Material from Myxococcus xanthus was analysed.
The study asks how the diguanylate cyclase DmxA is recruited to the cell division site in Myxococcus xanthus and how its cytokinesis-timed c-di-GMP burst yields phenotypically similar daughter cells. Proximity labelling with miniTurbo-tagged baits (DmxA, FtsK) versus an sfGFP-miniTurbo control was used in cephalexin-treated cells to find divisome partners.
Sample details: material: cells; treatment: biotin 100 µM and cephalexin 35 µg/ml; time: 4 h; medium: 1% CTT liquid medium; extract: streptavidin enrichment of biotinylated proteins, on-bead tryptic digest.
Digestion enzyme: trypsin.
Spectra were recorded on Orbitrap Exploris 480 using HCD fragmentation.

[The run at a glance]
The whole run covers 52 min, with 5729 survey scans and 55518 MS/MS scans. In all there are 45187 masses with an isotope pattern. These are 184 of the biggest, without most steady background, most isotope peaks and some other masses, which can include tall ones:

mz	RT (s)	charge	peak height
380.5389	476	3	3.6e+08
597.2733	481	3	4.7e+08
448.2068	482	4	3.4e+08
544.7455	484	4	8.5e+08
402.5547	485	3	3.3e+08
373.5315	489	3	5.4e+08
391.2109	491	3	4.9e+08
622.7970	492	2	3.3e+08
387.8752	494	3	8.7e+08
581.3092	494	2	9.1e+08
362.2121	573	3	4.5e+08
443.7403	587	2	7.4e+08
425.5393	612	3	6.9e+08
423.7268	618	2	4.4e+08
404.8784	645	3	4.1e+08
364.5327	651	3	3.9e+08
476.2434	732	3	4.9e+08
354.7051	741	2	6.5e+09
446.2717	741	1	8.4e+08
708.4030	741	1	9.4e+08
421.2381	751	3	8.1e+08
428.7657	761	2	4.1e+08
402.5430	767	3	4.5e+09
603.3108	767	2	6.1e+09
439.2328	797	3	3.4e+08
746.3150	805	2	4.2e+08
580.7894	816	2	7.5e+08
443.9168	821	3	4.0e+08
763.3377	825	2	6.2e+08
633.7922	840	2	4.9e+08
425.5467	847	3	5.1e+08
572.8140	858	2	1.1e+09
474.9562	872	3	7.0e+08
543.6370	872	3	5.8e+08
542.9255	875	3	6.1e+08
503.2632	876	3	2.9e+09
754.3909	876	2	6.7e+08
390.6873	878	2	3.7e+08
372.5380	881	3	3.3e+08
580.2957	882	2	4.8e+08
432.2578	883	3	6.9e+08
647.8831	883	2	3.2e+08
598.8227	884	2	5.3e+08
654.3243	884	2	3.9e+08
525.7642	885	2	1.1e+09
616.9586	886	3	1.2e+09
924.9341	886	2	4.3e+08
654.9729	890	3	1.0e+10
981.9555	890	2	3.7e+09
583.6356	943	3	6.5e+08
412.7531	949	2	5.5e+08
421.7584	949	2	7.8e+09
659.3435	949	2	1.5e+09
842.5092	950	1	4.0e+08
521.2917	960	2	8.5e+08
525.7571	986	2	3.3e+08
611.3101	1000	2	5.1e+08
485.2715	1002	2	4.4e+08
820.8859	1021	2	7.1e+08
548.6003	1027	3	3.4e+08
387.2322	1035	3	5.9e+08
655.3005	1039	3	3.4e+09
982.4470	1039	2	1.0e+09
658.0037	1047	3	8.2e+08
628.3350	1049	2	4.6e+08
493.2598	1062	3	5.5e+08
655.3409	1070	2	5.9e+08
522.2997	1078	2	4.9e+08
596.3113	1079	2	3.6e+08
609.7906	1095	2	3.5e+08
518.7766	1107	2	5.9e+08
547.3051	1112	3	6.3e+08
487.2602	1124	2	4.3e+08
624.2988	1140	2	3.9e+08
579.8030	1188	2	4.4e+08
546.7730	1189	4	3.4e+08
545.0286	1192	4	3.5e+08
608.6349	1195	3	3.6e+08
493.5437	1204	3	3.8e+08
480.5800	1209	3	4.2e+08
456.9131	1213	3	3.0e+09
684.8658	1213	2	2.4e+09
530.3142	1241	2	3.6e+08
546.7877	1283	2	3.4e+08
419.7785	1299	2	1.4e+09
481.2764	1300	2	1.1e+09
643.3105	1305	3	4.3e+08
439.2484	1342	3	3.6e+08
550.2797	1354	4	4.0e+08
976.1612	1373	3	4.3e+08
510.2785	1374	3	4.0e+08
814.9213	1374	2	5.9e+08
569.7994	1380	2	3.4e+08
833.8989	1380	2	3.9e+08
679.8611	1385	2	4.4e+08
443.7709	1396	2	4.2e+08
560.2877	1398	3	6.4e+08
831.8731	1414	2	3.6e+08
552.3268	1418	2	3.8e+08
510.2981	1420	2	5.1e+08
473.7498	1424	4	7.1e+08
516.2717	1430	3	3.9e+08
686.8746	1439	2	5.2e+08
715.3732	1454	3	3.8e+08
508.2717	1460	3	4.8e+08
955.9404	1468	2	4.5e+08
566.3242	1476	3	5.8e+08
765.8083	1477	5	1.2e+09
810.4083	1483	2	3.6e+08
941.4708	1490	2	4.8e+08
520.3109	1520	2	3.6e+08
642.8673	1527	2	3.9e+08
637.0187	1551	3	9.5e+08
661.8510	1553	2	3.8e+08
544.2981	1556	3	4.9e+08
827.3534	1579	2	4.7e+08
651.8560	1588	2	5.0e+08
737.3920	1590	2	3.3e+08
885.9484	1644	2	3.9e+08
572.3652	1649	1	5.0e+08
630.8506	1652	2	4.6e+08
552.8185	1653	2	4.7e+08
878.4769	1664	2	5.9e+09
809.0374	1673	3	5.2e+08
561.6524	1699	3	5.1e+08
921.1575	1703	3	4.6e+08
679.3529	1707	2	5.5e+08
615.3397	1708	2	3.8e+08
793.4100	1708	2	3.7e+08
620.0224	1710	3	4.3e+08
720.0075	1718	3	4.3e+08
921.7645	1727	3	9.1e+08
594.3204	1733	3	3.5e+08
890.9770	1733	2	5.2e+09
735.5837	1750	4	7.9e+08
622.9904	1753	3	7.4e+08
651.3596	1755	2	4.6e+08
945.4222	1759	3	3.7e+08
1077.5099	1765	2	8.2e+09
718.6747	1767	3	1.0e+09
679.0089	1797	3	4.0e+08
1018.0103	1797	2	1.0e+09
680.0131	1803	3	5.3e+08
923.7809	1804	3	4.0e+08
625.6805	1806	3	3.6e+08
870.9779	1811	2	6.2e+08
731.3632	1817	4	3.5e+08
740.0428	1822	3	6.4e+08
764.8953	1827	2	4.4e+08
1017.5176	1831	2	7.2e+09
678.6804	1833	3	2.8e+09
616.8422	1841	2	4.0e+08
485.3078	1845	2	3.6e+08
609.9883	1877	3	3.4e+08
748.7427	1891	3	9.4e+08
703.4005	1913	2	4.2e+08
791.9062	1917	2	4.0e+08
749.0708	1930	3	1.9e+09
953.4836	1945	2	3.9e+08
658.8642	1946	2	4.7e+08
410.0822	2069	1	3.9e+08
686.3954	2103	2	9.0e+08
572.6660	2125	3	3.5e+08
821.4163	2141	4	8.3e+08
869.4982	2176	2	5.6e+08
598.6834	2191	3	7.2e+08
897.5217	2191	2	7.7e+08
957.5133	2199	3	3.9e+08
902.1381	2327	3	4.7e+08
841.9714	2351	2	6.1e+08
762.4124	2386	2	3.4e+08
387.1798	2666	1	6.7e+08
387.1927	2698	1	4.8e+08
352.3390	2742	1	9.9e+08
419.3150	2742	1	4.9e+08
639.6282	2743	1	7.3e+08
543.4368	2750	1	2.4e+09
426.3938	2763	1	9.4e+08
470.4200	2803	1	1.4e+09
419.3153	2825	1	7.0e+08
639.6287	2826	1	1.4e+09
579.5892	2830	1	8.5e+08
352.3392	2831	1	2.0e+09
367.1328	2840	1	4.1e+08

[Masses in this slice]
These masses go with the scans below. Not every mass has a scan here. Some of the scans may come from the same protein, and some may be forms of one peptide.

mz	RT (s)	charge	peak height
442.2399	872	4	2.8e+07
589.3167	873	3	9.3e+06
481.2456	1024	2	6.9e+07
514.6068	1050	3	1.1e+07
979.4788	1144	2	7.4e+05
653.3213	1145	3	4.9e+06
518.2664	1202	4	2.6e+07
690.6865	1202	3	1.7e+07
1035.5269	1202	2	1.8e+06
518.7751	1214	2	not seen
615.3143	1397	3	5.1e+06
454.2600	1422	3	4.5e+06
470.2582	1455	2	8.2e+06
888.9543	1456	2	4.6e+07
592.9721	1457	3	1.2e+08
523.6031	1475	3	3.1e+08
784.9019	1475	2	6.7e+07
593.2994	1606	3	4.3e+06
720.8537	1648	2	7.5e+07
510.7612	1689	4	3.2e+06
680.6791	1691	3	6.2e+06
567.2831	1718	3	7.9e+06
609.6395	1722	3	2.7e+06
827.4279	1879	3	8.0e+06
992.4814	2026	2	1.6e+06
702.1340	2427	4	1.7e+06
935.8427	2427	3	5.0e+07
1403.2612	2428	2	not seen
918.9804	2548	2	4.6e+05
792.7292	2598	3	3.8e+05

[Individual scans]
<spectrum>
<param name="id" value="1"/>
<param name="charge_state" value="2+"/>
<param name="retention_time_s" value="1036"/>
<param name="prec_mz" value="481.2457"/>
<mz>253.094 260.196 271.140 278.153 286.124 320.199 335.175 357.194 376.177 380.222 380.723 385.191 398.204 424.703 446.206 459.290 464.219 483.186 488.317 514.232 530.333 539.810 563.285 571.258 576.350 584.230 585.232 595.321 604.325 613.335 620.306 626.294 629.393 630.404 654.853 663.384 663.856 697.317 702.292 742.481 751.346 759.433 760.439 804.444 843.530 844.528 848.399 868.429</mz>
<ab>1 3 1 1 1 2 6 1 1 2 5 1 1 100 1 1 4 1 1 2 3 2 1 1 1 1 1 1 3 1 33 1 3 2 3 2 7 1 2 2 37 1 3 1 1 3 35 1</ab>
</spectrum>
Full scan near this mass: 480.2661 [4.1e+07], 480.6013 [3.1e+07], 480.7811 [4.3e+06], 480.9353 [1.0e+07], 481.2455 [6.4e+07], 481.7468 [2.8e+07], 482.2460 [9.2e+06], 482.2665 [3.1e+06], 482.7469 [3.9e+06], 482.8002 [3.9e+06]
Candidates, best first:
  IPMGVEGMK [secure]
Fragment matches: 278.153 is y2, 335.175 is y3, 464.219 is y4, 563.285 is y5, 620.306 is y6, 751.346 is y7, 376.177 is y7^2, 848.399 is y8, 424.703 is y8^2, 446.206 is y4-H2O, 286.124 is int PMG, 385.191 is int PMGV, 514.232 is int PMGVE, 571.258 is int PMGVEG
Another precursor seems to contribute: LTEDHTLVAAQLK/3 at m/z 480.27, with 260.196 is y2, 459.290 is y4, 530.333 is y5, 697.317 is b6, 742.481 is y7, 843.530 is y8

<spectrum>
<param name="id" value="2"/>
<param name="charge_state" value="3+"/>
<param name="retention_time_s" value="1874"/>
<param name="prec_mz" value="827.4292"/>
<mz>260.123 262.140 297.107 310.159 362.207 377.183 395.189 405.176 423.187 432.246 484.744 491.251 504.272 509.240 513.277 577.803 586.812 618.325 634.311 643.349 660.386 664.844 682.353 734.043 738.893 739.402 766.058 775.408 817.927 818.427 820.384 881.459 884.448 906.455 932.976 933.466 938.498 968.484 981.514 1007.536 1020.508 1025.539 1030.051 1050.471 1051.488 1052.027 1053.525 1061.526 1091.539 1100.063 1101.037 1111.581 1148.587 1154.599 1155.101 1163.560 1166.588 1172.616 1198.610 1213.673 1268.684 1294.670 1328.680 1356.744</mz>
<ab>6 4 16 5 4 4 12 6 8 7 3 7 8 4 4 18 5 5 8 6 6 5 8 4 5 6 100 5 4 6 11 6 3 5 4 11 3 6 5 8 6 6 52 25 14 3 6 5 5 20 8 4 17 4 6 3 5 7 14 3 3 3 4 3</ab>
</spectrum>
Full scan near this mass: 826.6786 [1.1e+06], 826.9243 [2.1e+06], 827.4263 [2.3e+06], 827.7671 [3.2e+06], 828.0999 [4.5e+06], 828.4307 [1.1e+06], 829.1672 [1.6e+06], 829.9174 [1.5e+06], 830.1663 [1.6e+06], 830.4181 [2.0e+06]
Candidates, best first:
  AIPPEVRPYEPGLQLWSDGLDK [probable]
Fragment matches: 262.140 is y2, 432.246 is y4, 634.311 is y6, 820.384 is y7, 933.466 is y8, 1061.526 is y9, 1328.680 is y12, 664.844 is y12^2, 1100.063 is y19^2, 1148.587 is y20^2, 766.058 is y20^3, 1053.525 is b19^2, 1091.539 is y19-NH3^2

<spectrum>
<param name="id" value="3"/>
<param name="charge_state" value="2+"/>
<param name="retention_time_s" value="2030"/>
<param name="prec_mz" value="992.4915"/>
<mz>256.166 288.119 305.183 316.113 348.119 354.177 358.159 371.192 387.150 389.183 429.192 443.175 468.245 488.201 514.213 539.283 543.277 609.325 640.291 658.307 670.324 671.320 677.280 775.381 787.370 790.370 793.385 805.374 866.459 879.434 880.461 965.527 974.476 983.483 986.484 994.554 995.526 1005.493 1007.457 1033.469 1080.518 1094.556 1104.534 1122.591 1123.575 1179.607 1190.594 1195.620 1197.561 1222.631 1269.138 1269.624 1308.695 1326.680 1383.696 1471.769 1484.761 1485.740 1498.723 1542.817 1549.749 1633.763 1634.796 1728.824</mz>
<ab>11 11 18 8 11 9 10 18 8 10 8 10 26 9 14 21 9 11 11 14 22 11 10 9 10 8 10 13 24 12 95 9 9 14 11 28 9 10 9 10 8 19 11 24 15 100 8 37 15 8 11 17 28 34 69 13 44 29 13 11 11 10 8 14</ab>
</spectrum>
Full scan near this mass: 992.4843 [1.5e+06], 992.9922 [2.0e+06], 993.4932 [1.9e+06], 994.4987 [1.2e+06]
Candidates, best first:
  AALDETGFGELPIMAYSAK [secure]
Fragment matches: 305.183 is y3, 468.245 is y4, 539.283 is y5, 670.324 is y6, 880.461 is y8, 1122.591 is y10, 1179.607 is y11, 1326.680 is y12, 1383.696 is y13, 1484.761 is y14, 1728.824 is y16, 256.166 is b3, 371.192 is b4, 658.307 is b7, 805.374 is b8, 1104.534 is b11, 640.291 is b7-H2O, 787.370 is b8-H2O, 1498.723 is b15-H2O, 983.483 is prec-H2O^2, 288.119 is int ETG, 358.159 is int LDE

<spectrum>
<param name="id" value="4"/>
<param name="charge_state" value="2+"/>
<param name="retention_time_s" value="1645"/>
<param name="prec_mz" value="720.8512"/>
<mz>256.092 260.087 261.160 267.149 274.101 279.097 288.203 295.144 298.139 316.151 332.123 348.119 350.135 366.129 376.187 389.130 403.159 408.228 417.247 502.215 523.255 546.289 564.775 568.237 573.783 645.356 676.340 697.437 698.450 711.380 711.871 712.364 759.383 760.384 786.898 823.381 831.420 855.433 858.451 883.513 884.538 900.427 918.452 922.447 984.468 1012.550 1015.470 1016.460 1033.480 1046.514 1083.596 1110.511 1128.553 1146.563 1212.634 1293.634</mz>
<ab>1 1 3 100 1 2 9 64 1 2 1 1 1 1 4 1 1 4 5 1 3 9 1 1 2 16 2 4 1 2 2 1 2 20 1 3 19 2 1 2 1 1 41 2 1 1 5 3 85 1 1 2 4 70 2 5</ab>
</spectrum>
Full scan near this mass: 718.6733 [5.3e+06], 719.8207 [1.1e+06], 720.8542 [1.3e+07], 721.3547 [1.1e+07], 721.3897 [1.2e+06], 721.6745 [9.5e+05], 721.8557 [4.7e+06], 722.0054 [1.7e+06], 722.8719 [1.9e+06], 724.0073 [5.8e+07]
Candidates, best first:
  FFIDSADVEEIR [secure]
Fragment matches: 288.203 is y2, 417.247 is y3, 546.289 is y4, 645.356 is y5, 760.384 is y6, 831.420 is y7, 918.452 is y8, 1033.480 is y9, 1146.563 is y10, 573.783 is y10^2, 1293.634 is y11, 295.144 is b2, 408.228 is b3, 523.255 is b4, 1015.470 is y9-H2O, 1016.460 is y9-NH3, 1128.553 is y10-H2O, 564.775 is y10-H2O^2, 267.149 is a2, 256.092 is int DSA-H2O, 261.160 is int FI, 274.101 is int DSA, 298.139 is int IDS-H2O, 316.151 is int IDS, 376.187 is int FID, 389.130 is int DSAD

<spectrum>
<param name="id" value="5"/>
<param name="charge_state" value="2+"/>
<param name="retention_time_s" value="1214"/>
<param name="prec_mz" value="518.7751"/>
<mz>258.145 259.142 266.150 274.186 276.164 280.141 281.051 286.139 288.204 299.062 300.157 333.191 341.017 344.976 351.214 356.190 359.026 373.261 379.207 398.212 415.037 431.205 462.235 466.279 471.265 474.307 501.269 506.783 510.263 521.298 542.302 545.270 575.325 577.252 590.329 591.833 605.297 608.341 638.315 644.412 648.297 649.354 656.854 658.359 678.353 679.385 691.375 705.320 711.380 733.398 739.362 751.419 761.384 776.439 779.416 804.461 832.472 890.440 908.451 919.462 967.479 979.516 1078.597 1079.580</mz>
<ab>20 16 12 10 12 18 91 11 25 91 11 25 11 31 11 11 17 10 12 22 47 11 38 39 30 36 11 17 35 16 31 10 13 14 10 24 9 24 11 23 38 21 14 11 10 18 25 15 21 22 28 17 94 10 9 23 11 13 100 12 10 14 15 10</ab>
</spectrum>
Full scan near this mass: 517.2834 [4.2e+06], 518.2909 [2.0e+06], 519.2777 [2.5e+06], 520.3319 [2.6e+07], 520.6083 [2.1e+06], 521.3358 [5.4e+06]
Candidates, best first:
  KFLADWEK [secure]
Fragment matches: 462.235 is y3, 648.297 is y5, 908.451 is y7, 575.325 is b5, 890.440 is b7, 258.145 is y2-H2O, 259.142 is b2-NH3, 510.263 is prec-NH3^2, 300.157 is int LAD
Another precursor seems to contribute: GKEFQDITNETFK/3 at m/z 519.59, with 638.315 is y5, 705.320 is b6, 739.362 is y6, 967.479 is y8

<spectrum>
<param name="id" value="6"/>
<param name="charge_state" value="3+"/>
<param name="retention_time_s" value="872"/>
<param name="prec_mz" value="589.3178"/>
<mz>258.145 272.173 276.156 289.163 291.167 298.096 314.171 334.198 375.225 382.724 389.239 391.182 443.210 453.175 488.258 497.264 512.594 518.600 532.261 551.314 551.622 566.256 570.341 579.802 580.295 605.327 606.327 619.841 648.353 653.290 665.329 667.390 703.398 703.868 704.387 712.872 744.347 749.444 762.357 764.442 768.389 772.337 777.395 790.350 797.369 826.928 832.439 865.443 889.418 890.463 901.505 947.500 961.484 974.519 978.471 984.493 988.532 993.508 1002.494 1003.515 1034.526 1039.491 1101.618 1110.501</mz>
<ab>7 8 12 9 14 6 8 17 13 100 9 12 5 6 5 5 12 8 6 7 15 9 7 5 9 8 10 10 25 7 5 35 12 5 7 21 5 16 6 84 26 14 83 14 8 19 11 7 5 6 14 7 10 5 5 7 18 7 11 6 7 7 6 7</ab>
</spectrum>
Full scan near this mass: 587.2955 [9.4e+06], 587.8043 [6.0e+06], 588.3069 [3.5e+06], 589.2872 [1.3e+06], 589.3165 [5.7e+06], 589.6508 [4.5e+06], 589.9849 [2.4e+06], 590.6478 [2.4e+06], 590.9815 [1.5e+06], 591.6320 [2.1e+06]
Candidates, best first:
  LVEEGHLSHPPAQVPR [secure]
Fragment matches: 272.173 is y2, 570.341 is y5, 667.390 is y6, 334.198 is y6^2, 764.442 is y7, 382.724 is y7^2, 901.505 is y8, 988.532 is y9, 1101.618 is y10, 551.314 is y10^2, 619.841 is y11^2, 648.353 is y12^2, 712.872 is y13^2, 777.395 is y14^2, 518.600 is y14^3, 826.928 is y15^2, 551.622 is y15^3, 665.329 is b6, 865.443 is b8, 1002.494 is b9, 703.868 is y13-H2O^2, 768.389 is y14-H2O^2, 984.493 is b9-H2O, 453.175 is int EEGH

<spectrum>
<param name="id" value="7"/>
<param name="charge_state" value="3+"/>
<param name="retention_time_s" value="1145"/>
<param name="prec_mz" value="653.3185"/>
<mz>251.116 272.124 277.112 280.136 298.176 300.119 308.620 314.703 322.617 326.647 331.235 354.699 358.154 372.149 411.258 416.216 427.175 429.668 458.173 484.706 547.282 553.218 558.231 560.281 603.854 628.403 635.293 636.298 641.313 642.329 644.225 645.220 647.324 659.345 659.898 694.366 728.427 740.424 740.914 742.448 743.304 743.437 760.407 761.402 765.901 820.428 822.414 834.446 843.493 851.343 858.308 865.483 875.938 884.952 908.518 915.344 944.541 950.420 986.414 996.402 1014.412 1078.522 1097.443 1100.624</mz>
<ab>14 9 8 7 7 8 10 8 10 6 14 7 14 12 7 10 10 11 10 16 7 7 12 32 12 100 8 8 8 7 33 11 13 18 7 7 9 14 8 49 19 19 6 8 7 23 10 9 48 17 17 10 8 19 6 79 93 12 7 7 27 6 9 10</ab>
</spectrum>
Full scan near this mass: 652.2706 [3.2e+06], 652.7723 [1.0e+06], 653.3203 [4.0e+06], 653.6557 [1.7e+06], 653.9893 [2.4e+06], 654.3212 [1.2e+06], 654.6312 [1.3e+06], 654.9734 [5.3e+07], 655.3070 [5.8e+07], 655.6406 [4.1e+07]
Candidates, best first:
  AHAM(+15.99)GC(+57.02)VDGVTTNPSLLAK [secure]
Fragment matches: 331.235 is y3, 628.403 is y6, 314.703 is y6^2, 742.448 is y7, 843.493 is y8, 944.541 is y9, 1100.624 is y11, 280.136 is b3, 427.175 is b4, 644.225 is b6, 322.617 is b6^2, 743.304 is b7, 372.149 is b7^2, 858.308 is b8, 429.668 is b8^2, 915.344 is b9, 458.173 is b9^2, 1014.412 is b10, 558.231 is b11^2, 851.343 is b9-CH4SO, 950.420 is b10-CH4SO, 996.402 is b10-H2O, 1097.443 is b11-H2O, 986.414 is a10, 647.324 is prec-H2O^3, 272.124 is int VDG, 298.176 is int PSL, 411.258 is int PSLL, 416.216 is int VTTN

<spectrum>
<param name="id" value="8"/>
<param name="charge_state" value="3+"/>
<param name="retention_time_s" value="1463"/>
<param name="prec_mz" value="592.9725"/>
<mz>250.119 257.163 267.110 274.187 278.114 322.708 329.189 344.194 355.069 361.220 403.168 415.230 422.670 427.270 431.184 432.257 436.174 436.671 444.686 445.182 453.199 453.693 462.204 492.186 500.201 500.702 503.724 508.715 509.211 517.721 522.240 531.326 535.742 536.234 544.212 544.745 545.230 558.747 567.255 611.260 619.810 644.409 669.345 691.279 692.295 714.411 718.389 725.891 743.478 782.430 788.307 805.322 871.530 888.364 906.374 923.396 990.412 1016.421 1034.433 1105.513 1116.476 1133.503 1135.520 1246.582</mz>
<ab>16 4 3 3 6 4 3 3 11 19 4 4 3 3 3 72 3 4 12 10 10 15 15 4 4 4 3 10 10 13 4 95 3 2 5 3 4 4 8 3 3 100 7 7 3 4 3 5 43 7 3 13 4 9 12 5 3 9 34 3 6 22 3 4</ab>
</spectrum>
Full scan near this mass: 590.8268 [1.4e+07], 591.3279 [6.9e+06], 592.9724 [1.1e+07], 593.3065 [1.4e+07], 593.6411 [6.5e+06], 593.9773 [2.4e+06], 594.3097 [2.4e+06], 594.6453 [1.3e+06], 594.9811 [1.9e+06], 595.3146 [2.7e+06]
Candidates, best first:
  NYEHFNTQVLVASVR [secure]
Fragment matches: 274.187 is y2, 361.220 is y3, 432.257 is y4, 531.326 is y5, 644.409 is y6, 322.708 is y6^2, 743.478 is y7, 871.530 is y8, 278.114 is b2, 544.212 is b4, 691.279 is b5, 805.322 is b6, 403.168 is b6^2, 906.374 is b7, 453.693 is b7^2, 1034.433 is b8, 517.721 is b8^2, 1133.503 is b9, 567.255 is b9^2, 1246.582 is b10, 257.163 is y2-NH3, 344.194 is y3-NH3, 415.230 is y4-NH3, 427.270 is y8-H2O^2, 788.307 is b6-NH3, 888.364 is b7-H2O, 444.686 is b7-H2O^2, 445.182 is b7-NH3^2, 1016.421 is b8-H2O, 508.715 is b8-H2O^2, 509.211 is b8-NH3^2, 1116.476 is b9-NH3, 558.747 is b9-NH3^2, 250.119 is a2, 1105.513 is a9, 267.110 is int EH

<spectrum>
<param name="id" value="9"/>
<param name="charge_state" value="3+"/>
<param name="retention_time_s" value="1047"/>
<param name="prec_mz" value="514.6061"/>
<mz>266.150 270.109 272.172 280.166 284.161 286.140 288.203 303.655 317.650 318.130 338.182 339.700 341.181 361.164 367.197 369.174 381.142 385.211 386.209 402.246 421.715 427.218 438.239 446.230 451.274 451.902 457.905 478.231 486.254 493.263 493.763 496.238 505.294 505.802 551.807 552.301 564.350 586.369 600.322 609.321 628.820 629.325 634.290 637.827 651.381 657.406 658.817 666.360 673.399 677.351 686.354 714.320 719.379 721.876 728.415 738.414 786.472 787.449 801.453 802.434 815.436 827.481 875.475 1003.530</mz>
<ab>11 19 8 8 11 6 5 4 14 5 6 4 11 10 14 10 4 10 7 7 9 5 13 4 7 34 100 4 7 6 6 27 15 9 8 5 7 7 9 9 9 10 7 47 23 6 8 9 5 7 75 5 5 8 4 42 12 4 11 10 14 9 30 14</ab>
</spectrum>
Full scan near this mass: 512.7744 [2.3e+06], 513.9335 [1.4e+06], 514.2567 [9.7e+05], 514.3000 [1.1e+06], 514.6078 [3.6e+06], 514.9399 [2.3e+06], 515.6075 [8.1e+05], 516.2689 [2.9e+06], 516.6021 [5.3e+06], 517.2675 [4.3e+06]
Candidates, best first:
  VAPGDVQHSSLLYR [secure]
Fragment matches: 338.182 is y2, 564.350 is y4, 651.381 is y5, 738.414 is y6, 875.475 is y7, 438.239 is y7^2, 1003.530 is y8, 551.807 is y9^2, 609.321 is y10^2, 637.827 is y11^2, 686.354 is y12^2, 457.905 is y12^3, 721.876 is y13^2, 493.263 is y8-H2O^2, 493.763 is y8-NH3^2, 628.820 is y11-H2O^2, 677.351 is y12-H2O^2, 270.109 is int PGD, 369.174 is int PGDV, 634.290 is int PGDVQH, 629.325 is y11-H2O^2 M+1

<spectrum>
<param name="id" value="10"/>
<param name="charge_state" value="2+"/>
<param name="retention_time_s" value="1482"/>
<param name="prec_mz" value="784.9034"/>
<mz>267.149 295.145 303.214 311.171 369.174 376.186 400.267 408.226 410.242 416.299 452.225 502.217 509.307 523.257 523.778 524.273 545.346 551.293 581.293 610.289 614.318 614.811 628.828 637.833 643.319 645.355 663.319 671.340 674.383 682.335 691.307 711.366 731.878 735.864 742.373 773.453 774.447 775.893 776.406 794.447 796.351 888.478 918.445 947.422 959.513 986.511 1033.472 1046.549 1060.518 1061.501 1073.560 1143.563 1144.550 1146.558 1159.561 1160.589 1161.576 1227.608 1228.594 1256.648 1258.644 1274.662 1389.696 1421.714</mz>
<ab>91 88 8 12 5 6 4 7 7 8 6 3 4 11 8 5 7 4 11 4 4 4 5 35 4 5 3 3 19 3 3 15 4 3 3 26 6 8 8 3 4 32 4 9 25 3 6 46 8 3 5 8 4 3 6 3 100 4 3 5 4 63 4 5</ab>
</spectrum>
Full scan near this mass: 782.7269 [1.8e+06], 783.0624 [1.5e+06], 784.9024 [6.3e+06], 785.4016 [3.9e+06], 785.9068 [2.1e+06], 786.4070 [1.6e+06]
Against scan 4, the neutral mass is about 128.10 Da heavier. The peaks in common include that scan's b2, b3 and b4. Shifted by that mass: scan 4's y2 to 416.299 (y3 here), y3 to 545.346 (y4 here), y4 to 674.383 (y5 here), y5 to 773.453 (y6 here), y6 to 888.478 (y7 here).
Candidates, best first:
  FFIDSADVEEIRK [secure]
Fragment matches: 303.214 is y2, 416.299 is y3, 545.346 is y4, 674.383 is y5, 773.453 is y6, 888.478 is y7, 959.513 is y8, 1046.549 is y9, 523.778 is y9^2, 1161.576 is y10, 581.293 is y10^2, 1274.662 is y11, 637.833 is y11^2, 1421.714 is y12, 711.366 is y12^2, 295.145 is b2, 408.226 is b3, 523.257 is b4, 610.289 is b5, 796.351 is b7, 1143.563 is y10-H2O, 1144.550 is y10-NH3, 1256.648 is y11-H2O, 628.828 is y11-H2O^2, 663.319 is b6-H2O, 267.149 is a2, 775.893 is prec-H2O^2, 376.186 is int FID

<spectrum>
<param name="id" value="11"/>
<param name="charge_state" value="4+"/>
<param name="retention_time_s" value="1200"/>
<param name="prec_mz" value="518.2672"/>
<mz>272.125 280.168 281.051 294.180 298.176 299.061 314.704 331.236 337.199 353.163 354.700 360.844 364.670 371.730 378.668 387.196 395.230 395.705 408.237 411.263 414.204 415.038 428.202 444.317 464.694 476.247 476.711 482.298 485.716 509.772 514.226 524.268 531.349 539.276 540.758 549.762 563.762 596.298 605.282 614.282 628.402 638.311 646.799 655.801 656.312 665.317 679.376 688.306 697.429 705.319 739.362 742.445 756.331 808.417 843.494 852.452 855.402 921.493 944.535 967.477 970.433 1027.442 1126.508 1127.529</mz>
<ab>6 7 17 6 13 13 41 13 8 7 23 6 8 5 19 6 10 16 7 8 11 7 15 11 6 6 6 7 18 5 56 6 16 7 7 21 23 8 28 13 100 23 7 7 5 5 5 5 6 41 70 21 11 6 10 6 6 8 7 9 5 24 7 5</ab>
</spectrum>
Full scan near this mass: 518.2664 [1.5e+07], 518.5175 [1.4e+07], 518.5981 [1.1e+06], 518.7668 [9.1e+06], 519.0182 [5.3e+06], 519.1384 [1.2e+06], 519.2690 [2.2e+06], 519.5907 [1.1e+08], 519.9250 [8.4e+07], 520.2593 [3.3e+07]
Compared with scan 7, the neutral mass is about 112.11 Da heavier. Shared peaks include scan 7's y3, y6, y6^2, y7, y8 and y9. Moved by the same mass, divided by the ion's charge: scan 7's b4 to 539.276 (b5 here), b6 to 756.331 (b7 here), b6^2 to 378.668 (b7^2 here), b7 to 855.402 (b8 here), b7^2 to 428.202 (b8^2 here).
Candidates, best first:
  KAHAMGC(+57.02)VDGVTTNPSLLAK [secure]
Fragment matches: 331.236 is y3, 444.317 is y4, 531.349 is y5, 628.402 is y6, 314.704 is y6^2, 742.445 is y7, 371.730 is y7^2, 843.494 is y8, 944.535 is y9, 337.199 is b3, 408.237 is b4, 539.276 is b5, 596.298 is b6, 756.331 is b7, 378.668 is b7^2, 855.402 is b8, 428.202 is b8^2, 970.433 is b9, 485.716 is b9^2, 1027.442 is b10, 514.226 is b10^2, 1126.508 is b11, 563.762 is b11^2, 614.282 is b12^2, 476.711 is b9-H2O^2, 605.282 is b12-H2O^2, 655.801 is b13-H2O^2, 272.125 is int VDG, 280.168 is int PSL-H2O, 298.176 is int PSL, 411.263 is int PSLL, 482.298 is int PSLLA

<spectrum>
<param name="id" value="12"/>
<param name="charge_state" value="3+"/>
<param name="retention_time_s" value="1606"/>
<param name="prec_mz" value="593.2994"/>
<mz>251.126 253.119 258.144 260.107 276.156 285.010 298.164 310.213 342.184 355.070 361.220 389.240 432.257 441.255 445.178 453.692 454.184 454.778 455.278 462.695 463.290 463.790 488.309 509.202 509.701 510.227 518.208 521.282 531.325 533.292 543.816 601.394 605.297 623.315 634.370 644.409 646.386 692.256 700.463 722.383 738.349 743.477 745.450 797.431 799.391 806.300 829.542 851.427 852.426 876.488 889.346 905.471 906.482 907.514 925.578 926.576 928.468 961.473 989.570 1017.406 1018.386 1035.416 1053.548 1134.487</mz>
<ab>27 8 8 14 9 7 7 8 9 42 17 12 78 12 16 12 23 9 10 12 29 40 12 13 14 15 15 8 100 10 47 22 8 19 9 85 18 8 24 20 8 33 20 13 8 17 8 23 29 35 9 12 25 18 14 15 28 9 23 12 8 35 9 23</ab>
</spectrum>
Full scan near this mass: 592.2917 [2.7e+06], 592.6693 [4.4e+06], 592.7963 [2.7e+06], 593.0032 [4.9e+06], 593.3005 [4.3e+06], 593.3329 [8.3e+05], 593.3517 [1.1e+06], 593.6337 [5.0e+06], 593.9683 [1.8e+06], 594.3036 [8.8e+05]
Compared with scan 8, the neutral mass is about 0.98 Da heavier. Shared peaks include scan 8's y3, y4, y5, y6 and y7. Moved by the same mass, divided by the ion's charge: scan 8's b6 to 806.300, b7^2 to 454.184, b8 to 1035.416, b8^2 to 518.208, b9 to 1134.487.
Candidates, best first:
  N(+0.98)YEHFNTQVLVASVR [favoured]
  NYEHFN(+0.98)TQVLVASVR [outside chance]
Fragment matches under the best match: 361.220 is y3, 432.257 is y4, 531.325 is y5, 644.409 is y6, 743.477 is y7, 543.816 is y10^2, 806.300 is b6, 454.184 is b7^2, 1035.416 is b8, 518.208 is b8^2, 1134.487 is b9, 889.346 is b7-H2O, 445.178 is b7-H2O^2, 1017.406 is b8-H2O, 1018.386 is b8-NH3, 509.202 is b8-H2O^2, 509.701 is b8-NH3^2, 258.144 is int VAS

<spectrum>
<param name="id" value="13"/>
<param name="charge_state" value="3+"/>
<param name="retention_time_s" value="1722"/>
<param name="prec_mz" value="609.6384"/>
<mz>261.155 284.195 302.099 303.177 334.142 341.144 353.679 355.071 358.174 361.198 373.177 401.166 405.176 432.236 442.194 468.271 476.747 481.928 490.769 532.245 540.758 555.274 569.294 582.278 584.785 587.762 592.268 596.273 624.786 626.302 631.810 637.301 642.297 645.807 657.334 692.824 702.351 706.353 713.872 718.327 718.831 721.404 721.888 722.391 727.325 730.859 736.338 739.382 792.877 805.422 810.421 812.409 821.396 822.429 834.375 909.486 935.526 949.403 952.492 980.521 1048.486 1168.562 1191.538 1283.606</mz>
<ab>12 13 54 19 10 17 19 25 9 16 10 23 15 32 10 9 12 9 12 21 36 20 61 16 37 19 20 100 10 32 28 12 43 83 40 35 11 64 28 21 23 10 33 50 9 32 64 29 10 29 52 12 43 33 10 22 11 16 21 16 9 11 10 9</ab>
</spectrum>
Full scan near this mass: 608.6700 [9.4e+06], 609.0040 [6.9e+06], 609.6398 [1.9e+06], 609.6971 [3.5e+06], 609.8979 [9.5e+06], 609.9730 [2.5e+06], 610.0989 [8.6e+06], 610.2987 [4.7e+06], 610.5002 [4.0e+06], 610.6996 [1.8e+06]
Candidates, best first:
  GDEVLGFEAVALAHDGAR [secure]
Fragment matches: 303.177 is y3, 555.274 is y5, 626.302 is y6, 739.382 is y7, 810.421 is y8, 909.486 is y9, 980.521 is y10, 490.769 is y10^2, 657.334 is y13^2, 713.872 is y14^2, 302.099 is b3, 401.166 is b4, 718.327 is b7, 361.198 is y7-H2O^2, 284.195 is int VAL, 334.142 is int GFE, 405.176 is int GFEA
Another precursor seems to contribute: NKDFTDRDAQVLGLSTDSEFVHHAWR/5 at m/z 609.70, with 358.174 is b3, 432.236 is y3, 569.294 is y4, 706.353 is y5, 805.422 is y6, 952.492 is y7, 1168.562 is y9, 1191.538 is b10

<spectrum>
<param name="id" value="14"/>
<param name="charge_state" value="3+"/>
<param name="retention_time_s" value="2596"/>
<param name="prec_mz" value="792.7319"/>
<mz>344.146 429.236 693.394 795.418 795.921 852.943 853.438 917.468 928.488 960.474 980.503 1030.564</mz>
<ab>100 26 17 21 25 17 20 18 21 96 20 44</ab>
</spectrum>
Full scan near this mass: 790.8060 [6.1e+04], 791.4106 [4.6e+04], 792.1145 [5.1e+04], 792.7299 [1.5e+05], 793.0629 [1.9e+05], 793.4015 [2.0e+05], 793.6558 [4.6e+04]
Candidates, best first:
  LDDISQDGM(+15.99)ELISHILEIYR [probable]
Fragment matches: 693.394 is y5, 1030.564 is y8, 795.418 is y13^2, 852.943 is y14^2, 960.474 is y16^2, 344.146 is b3, 795.921 is y13^2 M+1, 853.438 is y14^2 M+1

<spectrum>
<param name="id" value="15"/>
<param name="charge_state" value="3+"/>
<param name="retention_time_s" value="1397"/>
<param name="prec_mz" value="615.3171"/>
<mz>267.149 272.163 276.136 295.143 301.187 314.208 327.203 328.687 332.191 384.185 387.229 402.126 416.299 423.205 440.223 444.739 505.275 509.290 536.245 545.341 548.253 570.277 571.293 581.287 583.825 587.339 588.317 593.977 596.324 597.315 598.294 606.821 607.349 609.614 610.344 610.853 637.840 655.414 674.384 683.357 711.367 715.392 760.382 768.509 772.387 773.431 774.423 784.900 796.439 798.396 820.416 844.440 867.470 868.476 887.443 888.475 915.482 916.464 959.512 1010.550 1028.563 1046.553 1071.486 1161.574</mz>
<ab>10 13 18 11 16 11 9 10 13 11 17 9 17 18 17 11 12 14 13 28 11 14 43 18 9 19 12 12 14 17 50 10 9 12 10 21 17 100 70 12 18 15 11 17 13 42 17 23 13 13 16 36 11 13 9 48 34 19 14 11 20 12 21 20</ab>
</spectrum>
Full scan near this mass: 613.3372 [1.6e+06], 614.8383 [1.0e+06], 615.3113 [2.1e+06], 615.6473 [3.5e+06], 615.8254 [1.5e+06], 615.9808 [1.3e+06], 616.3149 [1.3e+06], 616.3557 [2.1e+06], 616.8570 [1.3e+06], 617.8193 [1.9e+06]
Against scan 10, the neutral mass is about 275.14 Da heavier. Shared peaks include that scan's y5, y7, y8, y9, y10, y10^2, y11^2 and y12^2. Moved by the same mass: that scan's b2 to 570.277 (b4 here), b3 to 683.357 (b5 here), b4 to 798.396 (b6 here), b7 to 1071.486 (b9 here).
Candidates, best first:
  M(+15.99)KFFIDSADVEEIRK [probable]
Fragment matches: 416.299 is y3, 545.341 is y4, 674.384 is y5, 387.229 is y6^2, 888.475 is y7, 444.739 is y7^2, 959.512 is y8, 1046.553 is y9, 1161.574 is y10, 581.287 is y10^2, 637.840 is y11^2, 711.367 is y12^2, 784.900 is y13^2, 276.136 is b2, 423.205 is b3, 570.277 is b4, 683.357 is b5, 798.396 is b6, 1071.486 is b9, 536.245 is b9^2, 328.687 is y5-H2O^2, 593.977 is prec-CH4SO^3

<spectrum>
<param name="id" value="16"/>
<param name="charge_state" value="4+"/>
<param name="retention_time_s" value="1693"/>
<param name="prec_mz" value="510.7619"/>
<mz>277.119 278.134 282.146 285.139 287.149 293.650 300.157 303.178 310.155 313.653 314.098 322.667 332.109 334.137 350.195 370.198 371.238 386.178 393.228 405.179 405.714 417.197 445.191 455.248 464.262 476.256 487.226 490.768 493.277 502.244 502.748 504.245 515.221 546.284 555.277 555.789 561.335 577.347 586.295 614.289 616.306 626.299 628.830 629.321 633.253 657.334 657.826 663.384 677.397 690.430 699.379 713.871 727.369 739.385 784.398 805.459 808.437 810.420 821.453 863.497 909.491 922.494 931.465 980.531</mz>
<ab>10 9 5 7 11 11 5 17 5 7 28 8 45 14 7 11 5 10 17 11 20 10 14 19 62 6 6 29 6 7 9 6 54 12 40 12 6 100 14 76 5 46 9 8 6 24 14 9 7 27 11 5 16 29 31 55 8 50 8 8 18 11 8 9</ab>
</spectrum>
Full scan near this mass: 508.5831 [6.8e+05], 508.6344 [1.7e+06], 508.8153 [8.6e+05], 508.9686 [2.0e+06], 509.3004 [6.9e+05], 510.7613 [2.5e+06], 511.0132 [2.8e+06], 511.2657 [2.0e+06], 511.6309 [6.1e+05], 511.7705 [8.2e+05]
Compared with scan 13, this peptide measures about 213.13 Da heavier. Recurring here: that scan's y6, y7, y8, y9, y10, y10^2, y13^2 and y14^2. Moved by the same mass: scan 13's b3 to 515.221 (b5 here), b4 to 614.289 (b6 here), b7 to 931.465 (b9 here).
Candidates, best first:
  GRGDEVLGFEAVALAHDGAR [secure]
Fragment matches: 303.178 is y3, 278.134 is y5^2, 626.299 is y6, 313.653 is y6^2, 739.385 is y7, 370.198 is y7^2, 810.420 is y8, 405.714 is y8^2, 909.491 is y9, 455.248 is y9^2, 980.531 is y10, 490.768 is y10^2, 628.830 is y12^2, 657.334 is y13^2, 713.871 is y14^2, 476.256 is y14^3, 386.178 is b4, 515.221 is b5, 614.289 is b6, 727.369 is b7, 784.398 is b8, 931.465 is b9, 546.284 is y11-H2O^2, 487.226 is a5, 586.295 is a6, 699.379 is a7, 277.119 is int FE, 282.146 is int EAV-H2O, 300.157 is int EAV, 334.137 is int GFE, 405.179 is int GFEA

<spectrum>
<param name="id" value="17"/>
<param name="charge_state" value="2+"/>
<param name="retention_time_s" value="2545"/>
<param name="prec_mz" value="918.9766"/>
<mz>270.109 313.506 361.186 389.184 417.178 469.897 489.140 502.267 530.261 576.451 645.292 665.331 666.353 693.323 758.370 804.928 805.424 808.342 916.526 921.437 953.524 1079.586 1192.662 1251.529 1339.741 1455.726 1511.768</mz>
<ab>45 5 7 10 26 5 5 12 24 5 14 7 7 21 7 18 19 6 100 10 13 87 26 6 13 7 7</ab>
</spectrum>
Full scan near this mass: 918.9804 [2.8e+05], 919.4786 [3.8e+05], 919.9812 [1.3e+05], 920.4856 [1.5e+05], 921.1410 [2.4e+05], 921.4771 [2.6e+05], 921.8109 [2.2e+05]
Candidates, best first:
  LDPGDFIYPLFVVEGR [probable]
Fragment matches: 361.186 is y3, 916.526 is y8, 1079.586 is y9, 1192.662 is y10, 1339.741 is y11, 1511.768 is y13, 804.928 is y14^2, 645.292 is b6, 758.370 is b7, 921.437 is b8, 270.109 is int DPG, 417.178 is int PGDF, 530.261 is int PGDFI, 693.323 is int PGDFIY, 805.424 is y14^2 M+1

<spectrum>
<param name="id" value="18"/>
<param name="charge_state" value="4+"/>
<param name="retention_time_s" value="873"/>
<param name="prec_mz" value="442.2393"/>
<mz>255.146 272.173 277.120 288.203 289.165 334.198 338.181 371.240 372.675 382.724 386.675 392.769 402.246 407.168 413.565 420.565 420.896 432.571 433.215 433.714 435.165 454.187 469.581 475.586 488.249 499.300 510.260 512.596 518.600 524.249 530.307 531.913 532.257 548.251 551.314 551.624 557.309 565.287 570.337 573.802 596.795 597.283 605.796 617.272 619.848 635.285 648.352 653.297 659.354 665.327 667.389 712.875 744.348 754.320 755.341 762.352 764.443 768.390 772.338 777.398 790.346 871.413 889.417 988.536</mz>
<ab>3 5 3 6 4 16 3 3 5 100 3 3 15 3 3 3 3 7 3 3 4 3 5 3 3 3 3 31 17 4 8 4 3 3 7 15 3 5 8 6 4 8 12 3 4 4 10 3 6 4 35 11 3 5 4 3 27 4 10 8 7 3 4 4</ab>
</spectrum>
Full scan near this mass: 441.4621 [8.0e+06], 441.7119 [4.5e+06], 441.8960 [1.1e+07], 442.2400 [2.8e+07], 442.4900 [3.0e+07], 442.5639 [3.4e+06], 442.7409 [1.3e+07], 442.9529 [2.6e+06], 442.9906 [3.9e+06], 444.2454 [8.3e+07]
Same neutral mass as scan 6, at another charge and at about the same time. Shared peaks include scan 6's y9, y10^2, y11^2, y12^2, y13^2, y14^2, y14^3 and y15^3.
Candidates, best first:
  LVEEGHLSHPPAQVPR [secure]
Fragment matches: 272.173 is y2, 371.240 is y3, 499.300 is y4, 570.337 is y5, 667.389 is y6, 334.198 is y6^2, 764.443 is y7, 382.724 is y7^2, 988.536 is y9, 551.314 is y10^2, 619.848 is y11^2, 413.565 is y11^3, 648.352 is y12^2, 432.571 is y12^3, 712.875 is y13^2, 475.586 is y13^3, 777.398 is y14^2, 518.600 is y14^3, 551.624 is y15^3, 665.327 is b6, 255.146 is y2-NH3, 768.390 is y14-H2O^2, 510.260 is b5-H2O, 338.181 is int HLS

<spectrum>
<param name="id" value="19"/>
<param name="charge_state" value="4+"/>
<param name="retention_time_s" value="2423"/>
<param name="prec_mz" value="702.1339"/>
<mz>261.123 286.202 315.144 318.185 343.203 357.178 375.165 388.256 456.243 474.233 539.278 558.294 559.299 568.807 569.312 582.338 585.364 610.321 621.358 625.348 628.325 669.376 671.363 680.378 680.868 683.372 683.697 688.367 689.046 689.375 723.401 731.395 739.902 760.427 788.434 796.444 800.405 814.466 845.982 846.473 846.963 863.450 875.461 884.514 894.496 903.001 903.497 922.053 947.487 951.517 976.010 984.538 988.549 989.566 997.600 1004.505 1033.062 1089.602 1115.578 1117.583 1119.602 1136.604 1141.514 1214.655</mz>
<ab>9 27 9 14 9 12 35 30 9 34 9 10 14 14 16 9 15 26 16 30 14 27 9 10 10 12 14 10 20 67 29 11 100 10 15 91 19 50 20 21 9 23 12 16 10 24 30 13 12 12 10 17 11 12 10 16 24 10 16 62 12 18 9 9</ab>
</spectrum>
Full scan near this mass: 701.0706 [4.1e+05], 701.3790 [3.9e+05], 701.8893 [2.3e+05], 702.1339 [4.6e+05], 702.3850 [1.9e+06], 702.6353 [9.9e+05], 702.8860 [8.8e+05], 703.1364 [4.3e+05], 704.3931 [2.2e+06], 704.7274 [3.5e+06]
Candidates, best first:
  LGADVATLPYNVITQLANHPLTDAGIK [secure]
Fragment matches: 388.256 is y4, 814.466 is y8, 951.517 is y9, 1136.604 is y11, 568.807 is y11^2, 625.348 is y12^2, 689.375 is y13^2, 739.902 is y14^2, 796.444 is y15^2, 845.982 is y16^2, 903.001 is y17^2, 984.538 is y18^2, 1033.062 is y19^2, 689.046 is y19^3, 1089.602 is y20^2, 760.427 is y21^3, 357.178 is b4, 456.243 is b5, 628.325 is b7, 1115.578 is b11, 1214.655 is b12, 1119.602 is y11-NH3, 680.378 is y13-H2O^2, 680.868 is y13-NH3^2, 731.395 is y14-NH3^2, 894.496 is y17-NH3^2, 976.010 is y18-NH3^2, 610.321 is b7-H2O, 723.401 is b8-H2O, 261.123 is int PY, 375.165 is int PYN, 474.233 is int PYNV, 688.367 is int PYNVIT, 569.312 is y11^2 M+1, 903.497 is y17^2 M+1

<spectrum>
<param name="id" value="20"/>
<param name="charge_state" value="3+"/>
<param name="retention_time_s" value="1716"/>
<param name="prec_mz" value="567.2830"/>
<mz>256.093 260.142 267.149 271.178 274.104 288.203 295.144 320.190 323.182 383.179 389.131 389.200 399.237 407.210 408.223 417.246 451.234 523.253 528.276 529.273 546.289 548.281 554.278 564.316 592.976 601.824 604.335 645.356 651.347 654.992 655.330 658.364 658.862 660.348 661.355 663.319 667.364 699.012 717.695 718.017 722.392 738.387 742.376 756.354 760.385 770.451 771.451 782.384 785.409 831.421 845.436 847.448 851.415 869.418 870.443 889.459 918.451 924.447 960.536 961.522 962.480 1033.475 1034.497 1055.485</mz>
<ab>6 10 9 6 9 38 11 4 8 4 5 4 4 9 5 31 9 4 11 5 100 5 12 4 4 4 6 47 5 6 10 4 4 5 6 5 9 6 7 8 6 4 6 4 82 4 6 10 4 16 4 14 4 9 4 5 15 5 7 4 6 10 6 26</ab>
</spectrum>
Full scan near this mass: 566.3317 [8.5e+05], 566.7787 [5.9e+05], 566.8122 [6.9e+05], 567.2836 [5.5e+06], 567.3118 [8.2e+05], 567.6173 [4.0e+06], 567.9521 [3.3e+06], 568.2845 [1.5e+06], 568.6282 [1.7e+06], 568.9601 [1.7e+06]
Compared with scan 4, the neutral mass is about 259.14 Da heavier. Shared peaks include that scan's y2, y3, y4, y5, y6, y7, y8 and y9. Shifted by that mass: that scan's b2 to 554.278 (b4 here), b3 to 667.364 (b5 here), b4 to 782.384 (b6 here).
Candidates, best first:
  MKFFIDSADVEEIR [secure]
Fragment matches: 288.203 is y2, 417.246 is y3, 546.289 is y4, 645.356 is y5, 323.182 is y5^2, 760.385 is y6, 831.421 is y7, 918.451 is y8, 1033.475 is y9, 260.142 is b2, 407.210 is b3, 554.278 is b4, 667.364 is b5, 782.384 is b6, 869.418 is b7, 1055.485 is b9, 271.178 is y2-NH3, 399.237 is y3-H2O, 528.276 is y4-H2O, 742.376 is y6-H2O, 389.200 is b3-H2O, 851.415 is b7-H2O, 256.093 is int DSA-H2O, 267.149 is int FF-CO, 274.104 is int DSA, 295.144 is int FF, 389.131 is int DSAD, 523.253 is int FFID

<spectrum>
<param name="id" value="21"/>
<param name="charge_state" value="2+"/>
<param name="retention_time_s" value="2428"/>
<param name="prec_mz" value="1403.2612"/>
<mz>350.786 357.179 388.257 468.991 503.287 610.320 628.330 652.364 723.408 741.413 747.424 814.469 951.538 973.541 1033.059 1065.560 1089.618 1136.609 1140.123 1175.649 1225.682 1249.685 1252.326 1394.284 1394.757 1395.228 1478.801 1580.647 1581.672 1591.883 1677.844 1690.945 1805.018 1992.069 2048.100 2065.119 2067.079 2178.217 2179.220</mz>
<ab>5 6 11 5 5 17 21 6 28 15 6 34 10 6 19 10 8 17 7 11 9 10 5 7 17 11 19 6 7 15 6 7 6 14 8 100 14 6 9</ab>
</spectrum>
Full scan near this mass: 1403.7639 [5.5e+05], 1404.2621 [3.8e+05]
Same neutral mass as scan 19, at another charge and at about the same time. Recurring here: scan 19's b4, b7, y4, y8, y9, y11, y19^2 and y20^2.
Candidates, best first:
  LGADVATLPYNVITQLANHPLTDAGIK [secure]
Fragment matches: 388.257 is y4, 503.287 is y5, 814.469 is y8, 951.538 is y9, 1065.560 is y10, 1136.609 is y11, 1249.685 is y12, 1478.801 is y14, 1591.883 is y15, 1690.945 is y16, 1805.018 is y17, 2065.119 is y19, 1033.059 is y19^2, 2178.217 is y20, 1089.618 is y20^2, 1140.123 is y21^2, 1175.649 is y22^2, 357.179 is b4, 628.330 is b7, 741.413 is b8, 1992.069 is b19, 2048.100 is y19-NH3, 610.320 is b7-H2O, 723.408 is b8-H2O, 1394.757 is prec-NH3^2, 2179.220 is y20 M+1

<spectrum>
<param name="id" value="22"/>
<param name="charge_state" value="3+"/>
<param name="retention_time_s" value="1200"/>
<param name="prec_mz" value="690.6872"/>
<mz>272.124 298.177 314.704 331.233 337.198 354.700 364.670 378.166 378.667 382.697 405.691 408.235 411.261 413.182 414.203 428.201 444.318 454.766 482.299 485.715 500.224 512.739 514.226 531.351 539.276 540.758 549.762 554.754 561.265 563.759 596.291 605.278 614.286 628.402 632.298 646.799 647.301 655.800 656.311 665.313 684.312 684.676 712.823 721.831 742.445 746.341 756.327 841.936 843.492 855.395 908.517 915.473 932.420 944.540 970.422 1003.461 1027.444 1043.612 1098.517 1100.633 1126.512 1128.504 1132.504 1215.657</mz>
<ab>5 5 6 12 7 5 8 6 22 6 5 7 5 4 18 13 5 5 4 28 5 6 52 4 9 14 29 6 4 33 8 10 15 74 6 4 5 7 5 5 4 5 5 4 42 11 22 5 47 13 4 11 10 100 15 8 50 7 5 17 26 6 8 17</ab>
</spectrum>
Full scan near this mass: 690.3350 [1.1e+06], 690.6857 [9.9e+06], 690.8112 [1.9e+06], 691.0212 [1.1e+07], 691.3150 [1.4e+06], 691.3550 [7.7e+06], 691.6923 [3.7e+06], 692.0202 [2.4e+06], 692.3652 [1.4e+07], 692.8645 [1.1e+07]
Same neutral mass as scan 11, in a different charge state and at about the same time. Recurring here: scan 11's y3, y4, y5, y6, y6^2, y7, y8 and y9.
Candidates, best first:
  KAHAMGC(+57.02)VDGVTTNPSLLAK [secure]
Fragment matches: 331.233 is y3, 444.318 is y4, 531.351 is y5, 628.402 is y6, 314.704 is y6^2, 742.445 is y7, 843.492 is y8, 944.540 is y9, 1043.612 is y10, 1100.633 is y11, 1215.657 is y12, 337.198 is b3, 408.235 is b4, 539.276 is b5, 596.291 is b6, 756.327 is b7, 378.667 is b7^2, 855.395 is b8, 428.201 is b8^2, 970.422 is b9, 485.715 is b9^2, 1027.444 is b10, 514.226 is b10^2, 1126.512 is b11, 563.759 is b11^2, 614.286 is b12^2, 721.831 is b14^2, 554.754 is b11-H2O^2, 605.278 is b12-H2O^2, 655.800 is b13-H2O^2, 712.823 is b14-H2O^2, 1098.517 is a11, 684.676 is prec-H2O^3, 272.124 is int VDG, 298.177 is int PSL, 411.261 is int PSLL, 482.299 is int PSLLA

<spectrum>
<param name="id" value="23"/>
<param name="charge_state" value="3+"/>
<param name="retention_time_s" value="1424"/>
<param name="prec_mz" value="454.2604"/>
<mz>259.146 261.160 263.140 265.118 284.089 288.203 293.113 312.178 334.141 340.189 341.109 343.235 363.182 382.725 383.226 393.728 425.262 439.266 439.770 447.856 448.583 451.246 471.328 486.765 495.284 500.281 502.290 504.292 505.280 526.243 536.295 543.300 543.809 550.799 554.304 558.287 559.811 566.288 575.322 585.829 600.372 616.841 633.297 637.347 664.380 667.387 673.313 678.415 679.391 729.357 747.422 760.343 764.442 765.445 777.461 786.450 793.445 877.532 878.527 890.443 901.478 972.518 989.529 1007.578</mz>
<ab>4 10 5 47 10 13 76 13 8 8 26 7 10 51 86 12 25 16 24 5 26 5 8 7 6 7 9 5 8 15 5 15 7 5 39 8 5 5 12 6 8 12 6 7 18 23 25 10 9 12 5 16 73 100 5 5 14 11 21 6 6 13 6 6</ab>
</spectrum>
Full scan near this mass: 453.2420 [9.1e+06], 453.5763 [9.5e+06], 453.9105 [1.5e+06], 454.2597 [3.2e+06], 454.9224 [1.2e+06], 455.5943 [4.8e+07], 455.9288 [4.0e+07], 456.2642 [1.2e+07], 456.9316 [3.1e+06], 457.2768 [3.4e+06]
Against scan 5, the neutral mass is about 324.22 Da heavier. Recurring here: scan 5's b5 and b7. Shifted by that mass: that scan's y3 to 786.450 (y6 here), y5 to 972.518 (y8 here).
Candidates, best first:
  KFLADWEKVPK [probable]
Fragment matches: 343.235 is y3, 471.328 is y4, 600.372 is y5, 786.450 is y6, 393.728 is y6^2, 901.478 is y7, 451.246 is y7^2, 972.518 is y8, 486.765 is y8^2, 543.300 is y9^2, 616.841 is y10^2, 575.322 is b5, 890.443 is b7, 259.146 is b2-NH3, 558.287 is b5-NH3, 550.799 is b9-NH3^2, 448.583 is prec-NH3^3
Another precursor seems to contribute: STYELPLELHR/3 at m/z 453.24, with 312.178 is y2, 425.262 is y3, 554.304 is y4, 667.387 is y5, 764.442 is y6, 877.532 is y7

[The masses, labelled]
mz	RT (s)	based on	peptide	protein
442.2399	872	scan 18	LVEEGHLSHPPAQVPR	Lipoprotein (Q1CZ17)
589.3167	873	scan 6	LVEEGHLSHPPAQVPR	Lipoprotein (Q1CZ17)
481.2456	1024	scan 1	IPMGVEGMK	tal
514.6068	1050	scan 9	VAPGDVQHSSLLYR	Lipoprotein (Q1CZ17)
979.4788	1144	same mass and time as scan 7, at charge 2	AHAM(+15.99)GC(+57.02)VDGVTTNPSLLAK	tal
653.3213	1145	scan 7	AHAM(+15.99)GC(+57.02)VDGVTTNPSLLAK	tal
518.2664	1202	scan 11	KAHAMGC(+57.02)VDGVTTNPSLLAK	tal
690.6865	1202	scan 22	KAHAMGC(+57.02)VDGVTTNPSLLAK	tal
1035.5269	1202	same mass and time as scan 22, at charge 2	KAHAMGC(+57.02)VDGVTTNPSLLAK	tal
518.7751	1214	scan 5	KFLADWEK	tal
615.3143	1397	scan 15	M(+15.99)KFFIDSADVEEIRK	tal
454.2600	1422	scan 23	KFLADWEKVPK	tal
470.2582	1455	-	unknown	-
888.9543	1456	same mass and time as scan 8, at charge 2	NYEHFNTQVLVASVR	tal
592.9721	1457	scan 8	NYEHFNTQVLVASVR	tal
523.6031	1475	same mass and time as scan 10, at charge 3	FFIDSADVEEIRK	tal
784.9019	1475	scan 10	FFIDSADVEEIRK	tal
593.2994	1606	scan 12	N(+0.98)YEHFNTQVLVASVR (site uncertain)	tal
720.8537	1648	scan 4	FFIDSADVEEIR	tal
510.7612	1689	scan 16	GRGDEVLGFEAVALAHDGAR	Lipoprotein (Q1CZ17)
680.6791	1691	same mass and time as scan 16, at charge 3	GRGDEVLGFEAVALAHDGAR	Lipoprotein (Q1CZ17)
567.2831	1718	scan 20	MKFFIDSADVEEIR	tal
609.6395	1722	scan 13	GDEVLGFEAVALAHDGAR	Lipoprotein (Q1CZ17)
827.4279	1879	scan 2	AIPPEVRPYEPGLQLWSDGLDK	Lipoprotein (Q1CZ17)
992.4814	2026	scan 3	AALDETGFGELPIMAYSAK	Delta-aminolevulinic acid dehydratase (A0AAE6G1R9)
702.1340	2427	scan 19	LGADVATLPYNVITQLANHPLTDAGIK	tal
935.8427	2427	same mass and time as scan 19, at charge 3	LGADVATLPYNVITQLANHPLTDAGIK	tal
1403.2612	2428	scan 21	LGADVATLPYNVITQLANHPLTDAGIK	tal
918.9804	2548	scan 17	LDPGDFIYPLFVVEGR	Delta-aminolevulinic acid dehydratase (A0AAE6G1R9)
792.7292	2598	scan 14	LDDISQDGM(+15.99)ELISHILEIYR	tal

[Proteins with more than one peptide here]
- Scans 1, 4, 5, 7, 8, 10, 11, 12, 14, 15, 19, 20, 21, 22 and 23: 12 peptides of Probable transaldolase (tal, Q1CZW4). These scans cover residues 1-34, 84-92, 133-167 and 178-215 of its 223 residues.
- Scans 2, 6, 9, 13, 16 and 18: 5 peptides of Lipoprotein (MXAN_6225, Q1CZ17). These scans cover residues 83-104, 200-219, 226-241 and 318-331 of its 370 residues.
- Scans 3 and 17: 2 peptides of Delta-aminolevulinic acid dehydratase (BHS09_20170, A0AAE6G1R9). These scans cover residues 39-54 and 190-208 of its 335 residues.